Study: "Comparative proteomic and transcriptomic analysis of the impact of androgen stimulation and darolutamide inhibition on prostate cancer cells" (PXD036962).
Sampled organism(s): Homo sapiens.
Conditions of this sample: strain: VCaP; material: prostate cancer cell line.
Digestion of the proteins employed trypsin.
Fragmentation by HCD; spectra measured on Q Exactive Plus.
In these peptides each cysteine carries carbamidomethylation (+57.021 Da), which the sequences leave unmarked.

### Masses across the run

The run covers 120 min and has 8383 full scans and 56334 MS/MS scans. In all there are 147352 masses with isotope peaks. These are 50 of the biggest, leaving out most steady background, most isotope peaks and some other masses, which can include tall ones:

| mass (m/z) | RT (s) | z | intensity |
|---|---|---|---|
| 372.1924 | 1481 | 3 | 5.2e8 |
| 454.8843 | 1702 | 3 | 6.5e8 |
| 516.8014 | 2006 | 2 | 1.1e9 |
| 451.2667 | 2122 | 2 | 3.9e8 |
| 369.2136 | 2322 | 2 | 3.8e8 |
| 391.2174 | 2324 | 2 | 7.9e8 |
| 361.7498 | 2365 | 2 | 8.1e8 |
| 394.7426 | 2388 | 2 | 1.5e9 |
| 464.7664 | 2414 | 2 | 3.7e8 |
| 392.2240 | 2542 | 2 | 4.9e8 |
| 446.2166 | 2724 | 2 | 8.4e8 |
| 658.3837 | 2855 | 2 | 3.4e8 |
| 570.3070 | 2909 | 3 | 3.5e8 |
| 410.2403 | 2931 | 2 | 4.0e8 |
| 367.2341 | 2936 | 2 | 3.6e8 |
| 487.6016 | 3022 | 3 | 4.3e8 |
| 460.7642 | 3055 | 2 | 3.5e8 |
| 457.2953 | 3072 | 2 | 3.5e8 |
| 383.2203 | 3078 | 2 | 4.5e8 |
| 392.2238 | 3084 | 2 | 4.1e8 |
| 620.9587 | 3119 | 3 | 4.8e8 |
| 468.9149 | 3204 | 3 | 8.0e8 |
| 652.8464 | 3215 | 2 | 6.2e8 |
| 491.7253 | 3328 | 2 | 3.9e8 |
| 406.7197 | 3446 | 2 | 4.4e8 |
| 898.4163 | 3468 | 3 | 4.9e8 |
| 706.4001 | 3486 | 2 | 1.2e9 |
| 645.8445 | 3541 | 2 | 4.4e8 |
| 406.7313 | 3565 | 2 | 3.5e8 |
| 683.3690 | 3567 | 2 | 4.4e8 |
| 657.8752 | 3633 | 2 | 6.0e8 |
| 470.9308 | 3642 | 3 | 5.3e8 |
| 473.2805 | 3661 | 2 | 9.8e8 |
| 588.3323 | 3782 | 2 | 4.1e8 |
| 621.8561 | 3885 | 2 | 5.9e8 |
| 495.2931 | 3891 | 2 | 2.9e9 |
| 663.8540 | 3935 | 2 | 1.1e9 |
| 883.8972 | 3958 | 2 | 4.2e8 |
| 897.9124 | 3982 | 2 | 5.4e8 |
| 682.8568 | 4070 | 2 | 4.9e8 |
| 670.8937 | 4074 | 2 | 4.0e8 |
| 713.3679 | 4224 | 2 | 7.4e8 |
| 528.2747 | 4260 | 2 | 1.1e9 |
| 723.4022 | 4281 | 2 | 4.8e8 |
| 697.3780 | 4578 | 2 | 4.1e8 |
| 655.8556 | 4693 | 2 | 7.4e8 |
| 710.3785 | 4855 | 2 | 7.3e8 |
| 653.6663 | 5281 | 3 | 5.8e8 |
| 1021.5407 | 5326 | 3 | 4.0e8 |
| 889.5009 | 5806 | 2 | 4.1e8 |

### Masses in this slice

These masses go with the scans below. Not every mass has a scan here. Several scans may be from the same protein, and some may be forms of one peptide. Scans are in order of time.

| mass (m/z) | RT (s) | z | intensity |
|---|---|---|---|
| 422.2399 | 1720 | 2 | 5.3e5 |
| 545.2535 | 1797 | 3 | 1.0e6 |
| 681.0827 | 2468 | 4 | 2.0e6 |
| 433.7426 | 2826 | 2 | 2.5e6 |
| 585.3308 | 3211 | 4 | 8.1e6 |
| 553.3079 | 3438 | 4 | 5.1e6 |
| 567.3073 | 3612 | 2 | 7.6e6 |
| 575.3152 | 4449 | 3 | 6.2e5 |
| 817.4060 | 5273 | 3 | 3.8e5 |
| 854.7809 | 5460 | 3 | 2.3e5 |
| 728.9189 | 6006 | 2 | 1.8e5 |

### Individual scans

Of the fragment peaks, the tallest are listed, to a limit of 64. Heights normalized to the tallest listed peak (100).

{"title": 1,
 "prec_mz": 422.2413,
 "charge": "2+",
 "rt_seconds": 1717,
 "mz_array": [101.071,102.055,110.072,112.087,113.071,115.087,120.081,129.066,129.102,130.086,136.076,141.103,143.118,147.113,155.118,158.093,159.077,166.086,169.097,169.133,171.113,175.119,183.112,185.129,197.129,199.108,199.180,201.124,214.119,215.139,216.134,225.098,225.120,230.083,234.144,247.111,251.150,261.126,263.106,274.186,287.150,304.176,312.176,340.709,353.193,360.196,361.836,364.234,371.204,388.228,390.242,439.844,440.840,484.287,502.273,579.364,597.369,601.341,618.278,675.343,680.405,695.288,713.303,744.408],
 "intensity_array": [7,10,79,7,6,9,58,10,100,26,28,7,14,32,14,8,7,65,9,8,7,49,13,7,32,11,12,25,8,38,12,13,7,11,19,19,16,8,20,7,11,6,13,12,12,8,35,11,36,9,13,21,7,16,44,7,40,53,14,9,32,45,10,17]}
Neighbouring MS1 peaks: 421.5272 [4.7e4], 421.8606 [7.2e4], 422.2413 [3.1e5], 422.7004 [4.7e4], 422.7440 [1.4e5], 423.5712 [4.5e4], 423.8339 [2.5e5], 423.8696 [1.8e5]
First choice: VM[Oxidation]LLHSK
Posterior probability: 0.99
Competing matches: none
Source protein: Small conductance calcium-activated potassium channel protein 1 (KCNN1, Q92952) (or a close relative)
Fragment assignments:
110.072: imm(H)
129.102: y_1-H2O
130.086: y_1-NH3
147.113: y_1
183.112: b_2-CH4SO
216.134: y_2-H2O
234.144: y_2
247.111: b_2
353.193: y_3-H2O
360.196: b_3
364.234: LLH internal
371.204: y_3
390.242: prec-CH4SO^2+
484.287: y_4
579.364: y_5-H2O
597.369: y_5
680.405: y_6-CH4SO
744.408: y_6

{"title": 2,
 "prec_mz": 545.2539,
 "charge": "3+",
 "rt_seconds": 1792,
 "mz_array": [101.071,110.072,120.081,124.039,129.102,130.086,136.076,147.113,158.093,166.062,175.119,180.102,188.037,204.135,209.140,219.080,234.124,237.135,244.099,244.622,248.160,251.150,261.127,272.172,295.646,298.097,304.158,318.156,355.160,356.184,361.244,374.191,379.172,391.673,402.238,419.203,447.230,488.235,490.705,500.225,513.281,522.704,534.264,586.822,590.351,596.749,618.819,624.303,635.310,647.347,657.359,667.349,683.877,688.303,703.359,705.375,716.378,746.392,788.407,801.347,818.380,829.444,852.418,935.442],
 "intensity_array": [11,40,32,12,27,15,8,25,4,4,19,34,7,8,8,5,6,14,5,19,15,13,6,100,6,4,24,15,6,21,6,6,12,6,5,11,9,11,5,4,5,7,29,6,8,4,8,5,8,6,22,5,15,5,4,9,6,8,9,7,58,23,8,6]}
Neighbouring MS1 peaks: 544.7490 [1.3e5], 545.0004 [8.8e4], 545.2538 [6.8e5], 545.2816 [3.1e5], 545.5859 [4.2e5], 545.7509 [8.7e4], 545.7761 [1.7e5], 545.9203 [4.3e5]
First choice: HVHNFM[Oxidation]M[Oxidation]DTQLTK
Posterior probability: 0.99
Competing matches: none
Source protein: Small conductance calcium-activated potassium channel protein 1 (KCNN1, Q92952) (or a close relative)
Fragment assignments:
101.071: imm(Q)
110.072: imm(H)
120.081: imm(F)
129.102: y_1-H2O
130.086: y_1-NH3
147.113: y_1
209.140: a_2
237.135: b_2
244.622: b_4^2+
248.160: y_2
318.156: b_5^2+
356.184: b_3-H2O
361.244: y_3
374.191: b_3
391.673: b_6^2+
488.235: b_4
500.225: y_8^2+
522.704: b_8^2+
590.351: y_5
635.310: b_5
705.375: y_6
852.418: y_7

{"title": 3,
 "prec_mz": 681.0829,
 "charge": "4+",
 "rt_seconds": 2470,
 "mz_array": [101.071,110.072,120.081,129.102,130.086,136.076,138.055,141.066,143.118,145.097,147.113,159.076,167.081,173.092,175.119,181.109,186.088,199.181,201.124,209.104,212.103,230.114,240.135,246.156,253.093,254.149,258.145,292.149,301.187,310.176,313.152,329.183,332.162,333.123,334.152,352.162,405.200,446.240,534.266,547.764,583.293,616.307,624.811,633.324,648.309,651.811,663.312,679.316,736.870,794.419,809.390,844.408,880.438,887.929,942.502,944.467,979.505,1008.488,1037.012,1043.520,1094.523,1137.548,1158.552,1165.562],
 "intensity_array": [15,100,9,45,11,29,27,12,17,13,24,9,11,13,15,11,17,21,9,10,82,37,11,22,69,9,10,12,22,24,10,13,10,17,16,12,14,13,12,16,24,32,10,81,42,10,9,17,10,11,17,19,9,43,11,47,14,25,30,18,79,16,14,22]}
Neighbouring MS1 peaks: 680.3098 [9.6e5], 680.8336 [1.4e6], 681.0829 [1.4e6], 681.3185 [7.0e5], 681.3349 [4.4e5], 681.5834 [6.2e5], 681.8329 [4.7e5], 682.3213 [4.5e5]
First choice: ASAVTAM[Oxidation]GQLSSQGLHAPTSPEHAEAR with an M+1 precursor
Posterior probability: 0.99
Competing matches: none
Source protein: Integrator complex assembly factor BRAT1 (BRAT1, Q6PJG6)
Fragment assignments:
101.071: imm(Q)
110.072: imm(H)
141.066: b_2-H2O
145.097: TA-CO internal
159.076: b_2
173.092: TA internal
175.119: y_1
181.109: HA-CO internal
186.088: GQ internal
201.124: VT internal
209.104: HA internal
212.103: b_3-H2O
230.114: b_3
240.135: SAV-H2O internal
246.156: y_2
258.145: SAV internal
292.149: y_5^2+
301.187: a_4
329.183: b_4
333.123: M[Oxidation]GQ internal
405.200: y_7^2+
446.240: y_4
534.266: y_15^3+
547.764: y_10^2+
583.293: y_5
648.309: b_7
651.811: y_12^2+
736.870: y_14^2+
809.390: y_7
844.408: y_16^2+
887.929: y_17^2+
944.467: y_18^2+
1008.488: y_19^2+
1037.012: y_20^2+
1094.523: y_10
1137.548: y_22-NH3^2+
1165.562: y_11

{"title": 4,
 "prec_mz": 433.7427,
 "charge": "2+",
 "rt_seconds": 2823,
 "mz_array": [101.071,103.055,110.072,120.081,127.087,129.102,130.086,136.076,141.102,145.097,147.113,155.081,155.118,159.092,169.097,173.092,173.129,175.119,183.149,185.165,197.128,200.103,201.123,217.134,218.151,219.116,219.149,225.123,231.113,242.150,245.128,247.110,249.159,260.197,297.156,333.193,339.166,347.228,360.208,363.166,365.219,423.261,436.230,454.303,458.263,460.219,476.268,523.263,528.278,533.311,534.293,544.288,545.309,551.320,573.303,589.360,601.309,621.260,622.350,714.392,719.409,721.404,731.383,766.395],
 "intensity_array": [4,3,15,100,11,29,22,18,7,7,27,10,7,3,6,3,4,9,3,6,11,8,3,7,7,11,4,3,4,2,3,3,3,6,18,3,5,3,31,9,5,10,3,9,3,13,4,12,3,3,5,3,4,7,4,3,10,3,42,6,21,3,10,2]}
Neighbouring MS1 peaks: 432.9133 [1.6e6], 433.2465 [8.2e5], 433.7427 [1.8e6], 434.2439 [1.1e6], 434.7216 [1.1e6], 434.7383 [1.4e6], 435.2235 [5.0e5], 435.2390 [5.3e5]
First choice: FPAQYLK
Posterior probability: 0.99
Competing matches: none
Source protein: Superkiller complex protein 2 (SKIC2, Q15477)
Fragment assignments:
101.071: imm(Q)
120.081: imm(F)
129.102: y_1-H2O
130.086: y_1-NH3
136.076: imm(Y)
141.102: PA-CO internal
147.113: y_1
169.097: PA internal
200.103: AQ internal
217.134: a_2
245.128: b_2
260.197: y_2
297.156: PAQ internal
360.208: y_6^2+
363.166: AQY internal
423.261: y_3
460.219: PAQY internal
533.311: y_4-H2O
534.293: y_4-NH3
551.320: y_4
573.303: PAQYL internal
622.350: y_5
719.409: y_6

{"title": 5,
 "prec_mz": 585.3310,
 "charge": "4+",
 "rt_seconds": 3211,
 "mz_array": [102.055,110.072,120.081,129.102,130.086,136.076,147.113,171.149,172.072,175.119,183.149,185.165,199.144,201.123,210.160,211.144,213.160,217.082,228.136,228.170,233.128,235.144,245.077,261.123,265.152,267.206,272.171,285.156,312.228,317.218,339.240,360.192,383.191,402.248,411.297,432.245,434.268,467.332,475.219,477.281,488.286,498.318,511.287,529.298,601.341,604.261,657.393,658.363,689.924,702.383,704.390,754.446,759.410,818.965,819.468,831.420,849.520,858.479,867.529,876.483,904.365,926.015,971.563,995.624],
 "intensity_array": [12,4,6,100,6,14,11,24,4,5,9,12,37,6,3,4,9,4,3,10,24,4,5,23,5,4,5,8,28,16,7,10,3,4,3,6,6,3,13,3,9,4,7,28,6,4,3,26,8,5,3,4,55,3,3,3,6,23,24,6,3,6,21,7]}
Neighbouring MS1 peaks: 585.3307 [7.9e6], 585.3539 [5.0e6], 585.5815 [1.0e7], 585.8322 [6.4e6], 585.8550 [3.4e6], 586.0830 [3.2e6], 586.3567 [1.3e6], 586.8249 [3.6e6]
First choice: KVPYVDEEGNLVKPLKPN[Deamidated]GIK
Posterior probability: 0.99
Competing matches: none
Source protein: UDP-N-acetylhexosamine pyrophosphorylase-like protein 1 (UAP1L1, Q3KQV9)
Fragment assignments:
102.055: imm(E)
129.102: y_1-H2O
130.086: y_1-NH3
136.076: imm(Y)
147.113: y_1
210.160: b_2-H2O
211.144: b_2-NH3
228.170: b_2
265.152: y_5^2+
285.156: GNL internal
317.218: y_3
339.240: KPL internal
360.192: VPY internal
383.191: PN[Deamidated]GI internal
432.245: y_4
434.268: y_8^2+
467.332: KPLK internal
475.219: PYVD internal
488.286: b_4
498.318: y_9^2+
529.298: y_5
604.261: PYVDE internal
657.393: y_6
689.924: y_13^2+
702.383: b_6
704.390: y_19^3+
754.446: y_14^2+
818.965: y_15^2+
819.468: y_15^2+ isotope
831.420: b_7
867.529: y_8
876.483: y_16^2+
926.015: y_17^2+
995.624: y_9

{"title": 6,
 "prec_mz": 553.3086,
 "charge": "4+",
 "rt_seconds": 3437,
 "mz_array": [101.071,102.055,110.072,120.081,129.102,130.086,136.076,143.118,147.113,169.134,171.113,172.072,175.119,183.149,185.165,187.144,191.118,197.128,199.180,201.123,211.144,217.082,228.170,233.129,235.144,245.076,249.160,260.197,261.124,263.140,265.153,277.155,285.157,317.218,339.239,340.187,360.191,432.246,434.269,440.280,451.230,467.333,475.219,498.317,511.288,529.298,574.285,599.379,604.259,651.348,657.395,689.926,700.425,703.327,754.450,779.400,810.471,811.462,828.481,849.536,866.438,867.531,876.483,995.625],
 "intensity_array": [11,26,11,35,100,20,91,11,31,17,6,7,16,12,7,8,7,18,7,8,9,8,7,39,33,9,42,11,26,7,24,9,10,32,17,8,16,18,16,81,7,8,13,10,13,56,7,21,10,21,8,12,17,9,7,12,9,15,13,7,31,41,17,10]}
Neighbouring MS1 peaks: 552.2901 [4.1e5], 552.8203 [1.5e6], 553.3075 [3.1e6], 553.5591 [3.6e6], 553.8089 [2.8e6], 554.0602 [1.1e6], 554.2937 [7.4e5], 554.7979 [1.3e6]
Relative to scan 5, this peptide measures about 128.09 Da lighter. Recurring here: that scan's y_6, y_8, y_8^2+, y_9, y_9^2+, y_13^2+, y_14^2+ and y_16^2+. Moved by the same mass: scan 5's b_4 to 360.191 (b_3 here), b_6 to 574.285 (b_5 here), b_7 to 703.327 (b_6 here).
First choice: VPYVDEEGNLVKPLKPN[Deamidated]GIK
Posterior probability: 0.99
Competing matches: none
Source protein: UDP-N-acetylhexosamine pyrophosphorylase-like protein 1 (UAP1L1, Q3KQV9)
Fragment assignments:
102.055: imm(E)
129.102: y_1-H2O
130.086: y_1-NH3
136.076: imm(Y)
147.113: y_1
169.134: a_2
197.128: b_2
260.197: y_2
265.153: y_5^2+
285.157: GNL internal
317.218: y_3
339.239: KPL internal
360.191: b_3
432.246: y_4
434.269: y_8^2+
467.333: KPLK internal
475.219: PYVD internal
498.317: y_9^2+
529.298: y_5
574.285: b_5
604.259: PYVDE internal
657.395: y_6
689.926: y_13^2+
703.327: b_6
754.450: y_14^2+
867.531: y_8
876.483: y_16^2+
995.625: y_9

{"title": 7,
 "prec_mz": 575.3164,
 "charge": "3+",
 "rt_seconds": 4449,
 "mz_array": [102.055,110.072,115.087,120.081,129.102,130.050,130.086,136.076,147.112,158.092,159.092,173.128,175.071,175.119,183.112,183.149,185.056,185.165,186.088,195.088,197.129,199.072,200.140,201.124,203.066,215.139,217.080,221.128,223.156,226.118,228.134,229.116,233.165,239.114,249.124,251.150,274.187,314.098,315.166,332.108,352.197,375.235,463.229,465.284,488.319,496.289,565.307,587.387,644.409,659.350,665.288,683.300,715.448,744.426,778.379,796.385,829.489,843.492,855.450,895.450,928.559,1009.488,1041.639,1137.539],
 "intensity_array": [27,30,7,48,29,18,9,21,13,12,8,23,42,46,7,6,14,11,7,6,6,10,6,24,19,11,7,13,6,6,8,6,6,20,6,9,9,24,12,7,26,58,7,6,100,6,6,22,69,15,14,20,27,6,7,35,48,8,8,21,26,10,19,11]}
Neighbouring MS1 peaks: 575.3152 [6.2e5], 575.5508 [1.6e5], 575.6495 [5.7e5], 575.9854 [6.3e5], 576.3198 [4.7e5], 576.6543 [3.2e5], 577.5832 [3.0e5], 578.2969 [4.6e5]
First choice: DSEITHLVNAGVLTVR
Posterior probability: 0.99
Competing matches: none
Source protein: Winged helix repair factor 1 (WHR1, P49842)
Fragment assignments:
102.055: imm(E)
110.072: imm(H)
158.092: y_1-NH3
173.128: TV-CO internal
175.071: a_2
175.119: y_1
183.112: TV-H2O internal
185.056: b_2-H2O
186.088: NA internal
197.129: IT-H2O internal
199.072: SE-H2O internal
201.124: TV internal
203.066: b_2
215.139: IT internal
217.080: SE internal
223.156: HL-CO internal
228.134: AGV internal
239.114: TH internal
251.150: HL internal
274.187: y_2
314.098: b_3-H2O
332.108: b_3
352.197: ITH internal
375.235: y_3
465.284: ITHL internal
488.319: y_4
587.387: y_5
644.409: y_6
665.288: b_6-H2O
683.300: b_6
715.448: y_7
778.379: b_7-H2O
796.385: b_7
829.489: y_8
895.450: b_8
928.559: y_9
1009.488: b_9
1041.639: y_10

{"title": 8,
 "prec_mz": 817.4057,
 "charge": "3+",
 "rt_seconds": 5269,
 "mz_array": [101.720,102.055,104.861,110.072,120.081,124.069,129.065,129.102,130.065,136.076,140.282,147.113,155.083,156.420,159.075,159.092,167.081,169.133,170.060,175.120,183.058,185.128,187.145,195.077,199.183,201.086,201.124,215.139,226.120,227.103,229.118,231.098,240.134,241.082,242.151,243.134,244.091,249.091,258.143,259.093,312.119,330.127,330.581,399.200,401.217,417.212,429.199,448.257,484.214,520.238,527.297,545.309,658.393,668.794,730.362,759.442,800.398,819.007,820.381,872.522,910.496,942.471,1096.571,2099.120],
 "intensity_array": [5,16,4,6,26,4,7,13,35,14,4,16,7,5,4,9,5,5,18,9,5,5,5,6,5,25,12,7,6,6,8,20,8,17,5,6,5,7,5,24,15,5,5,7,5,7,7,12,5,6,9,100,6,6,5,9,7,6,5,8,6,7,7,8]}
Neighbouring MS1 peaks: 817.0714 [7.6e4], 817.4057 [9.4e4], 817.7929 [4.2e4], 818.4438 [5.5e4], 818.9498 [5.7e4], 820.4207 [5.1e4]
First choice: EEAEEEIDFEKDLLTIPPGFK with an M+1 precursor
Posterior probability: 0.90
Competing matches: none
Source protein: Superkiller complex protein 2 (SKIC2, Q15477)
Fragment assignments:
102.055: a_1
120.081: imm(F)
129.102: y_1-H2O
147.113: y_1
155.083: PG internal
187.145: LT-CO internal
201.086: EA internal
201.124: ID-CO internal
215.139: LT internal
229.118: ID internal
231.098: a_2
240.134: EK-H2O internal
241.082: b_2-H2O
243.134: EI internal
258.143: EK internal
259.093: b_2
312.119: b_3-H2O
330.127: b_3
399.200: PPGF internal
448.257: y_4
520.238: DFEK internal
545.309: y_5
658.393: y_6
759.442: y_7
872.522: y_8

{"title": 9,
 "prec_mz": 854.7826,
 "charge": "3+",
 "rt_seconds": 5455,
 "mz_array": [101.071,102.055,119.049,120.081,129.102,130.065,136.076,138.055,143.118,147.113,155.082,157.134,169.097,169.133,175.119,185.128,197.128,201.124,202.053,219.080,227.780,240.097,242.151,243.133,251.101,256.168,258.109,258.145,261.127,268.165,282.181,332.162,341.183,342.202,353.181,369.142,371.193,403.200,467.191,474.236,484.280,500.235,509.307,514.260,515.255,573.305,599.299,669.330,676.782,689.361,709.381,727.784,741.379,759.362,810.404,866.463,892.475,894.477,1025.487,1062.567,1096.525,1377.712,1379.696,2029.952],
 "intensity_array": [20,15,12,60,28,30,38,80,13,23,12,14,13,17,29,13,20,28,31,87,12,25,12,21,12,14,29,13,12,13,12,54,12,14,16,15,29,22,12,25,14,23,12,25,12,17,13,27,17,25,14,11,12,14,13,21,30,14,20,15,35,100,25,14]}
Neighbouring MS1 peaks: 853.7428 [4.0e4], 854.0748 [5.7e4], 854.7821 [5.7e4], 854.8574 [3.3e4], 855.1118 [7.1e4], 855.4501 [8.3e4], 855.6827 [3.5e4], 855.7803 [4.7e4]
First choice: AM[Oxidation]LAAVLEQELPALAENLHQEQK
Posterior probability: 0.90
Competing matches: none
Source protein: Mitogen-activated protein kinase kinase kinase 6 (MAP3K6, O95382)
Fragment assignments:
101.071: imm(Q)
102.055: imm(E)
129.102: y_1-H2O
147.113: y_1
155.082: b_2-CH4SO
219.080: b_2
242.151: AAV internal
258.145: y_2-NH3
268.165: b_3-CH4SO
282.181: LPA internal
332.162: b_3
342.202: VLE internal
353.181: LEQ-H2O internal
371.193: LEQ internal
403.200: b_4
474.236: b_5
500.235: LEQE internal
509.307: b_6-CH4SO
514.260: y_4-H2O
573.305: b_6
669.330: y_5
689.361: y_12^2+
1025.487: y_8
1096.525: y_9
1377.712: y_12

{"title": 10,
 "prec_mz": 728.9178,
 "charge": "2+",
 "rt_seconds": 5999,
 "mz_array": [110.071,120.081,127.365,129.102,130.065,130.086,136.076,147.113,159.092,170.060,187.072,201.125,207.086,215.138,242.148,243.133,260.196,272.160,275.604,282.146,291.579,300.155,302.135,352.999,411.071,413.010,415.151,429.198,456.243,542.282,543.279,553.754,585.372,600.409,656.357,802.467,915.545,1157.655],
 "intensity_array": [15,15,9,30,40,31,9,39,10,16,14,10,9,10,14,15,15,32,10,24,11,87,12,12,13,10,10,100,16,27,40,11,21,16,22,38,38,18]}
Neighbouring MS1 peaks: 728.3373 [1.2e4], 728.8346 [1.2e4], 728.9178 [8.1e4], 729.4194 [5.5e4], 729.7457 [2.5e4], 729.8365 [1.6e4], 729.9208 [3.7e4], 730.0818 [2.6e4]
First choice: [Formyl]-GTIEILSDVQLIK
Posterior probability: 0.85
Competing matches: none
Source protein: Large ribosomal subunit protein uL10 (RPLP0, P05388) (or a close relative)
Fragment assignments:
129.102: y_1-H2O
130.086: y_1-NH3
147.113: y_1
187.072: b_2
201.125: LS internal
215.138: TI internal
242.148: QL internal
243.133: IE internal
260.196: y_2
272.160: a_3
282.146: b_3-H2O
300.155: b_3
302.135: SDV internal
429.198: b_4
456.243: DVQL internal
542.282: b_5
600.409: y_5
802.467: y_7
915.545: y_8

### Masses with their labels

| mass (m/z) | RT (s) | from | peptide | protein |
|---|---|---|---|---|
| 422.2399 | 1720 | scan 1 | VM[Oxidation]LLHSK | KCNN1 (or a close relative) |
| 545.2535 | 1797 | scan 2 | HVHNFM[Oxidation]M[Oxidation]DTQLTK | KCNN1 (or a close relative) |
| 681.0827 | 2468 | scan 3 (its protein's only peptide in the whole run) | ASAVTAM[Oxidation]GQLSSQGLHAPTSPEHAEAR with an M+1 precursor | BRAT1 (rests on one peptide) |
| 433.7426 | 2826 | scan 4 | FPAQYLK | SKIC2 |
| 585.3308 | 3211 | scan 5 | KVPYVDEEGNLVKPLKPN[Deamidated]GIK | UAP1L1 |
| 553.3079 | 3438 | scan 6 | VPYVDEEGNLVKPLKPN[Deamidated]GIK | UAP1L1 |
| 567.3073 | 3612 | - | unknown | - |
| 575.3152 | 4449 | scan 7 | DSEITHLVNAGVLTVR | WHR1 |
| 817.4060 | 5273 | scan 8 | EEAEEEIDFEKDLLTIPPGFK with an M+1 precursor | SKIC2 |
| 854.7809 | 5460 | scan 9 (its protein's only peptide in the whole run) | AM[Oxidation]LAAVLEQELPALAENLHQEQK | MAP3K6 (rests on one peptide) |
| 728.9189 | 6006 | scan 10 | [Formyl]-GTIEILSDVQLIK | RPLP0 (or a close relative) |

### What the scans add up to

- Scans 1 and 2: 2 peptides of Small conductance calcium-activated potassium channel protein 1 (KCNN1, Q92952). These scans cover residues 244-250 and 377-389 of its 543 residues. Each could also come from a close relative.
- Scans 4 and 8: 2 peptides of Superkiller complex protein 2 (SKIC2, Q15477). These scans cover residues 171-191 and 1020-1026 of its 1246 residues.
- Scans 5 and 6: 2 peptides of UDP-N-acetylhexosamine pyrophosphorylase-like protein 1 (UAP1L1, Q3KQV9). These scans cover residues 360-380 of its 507 residues.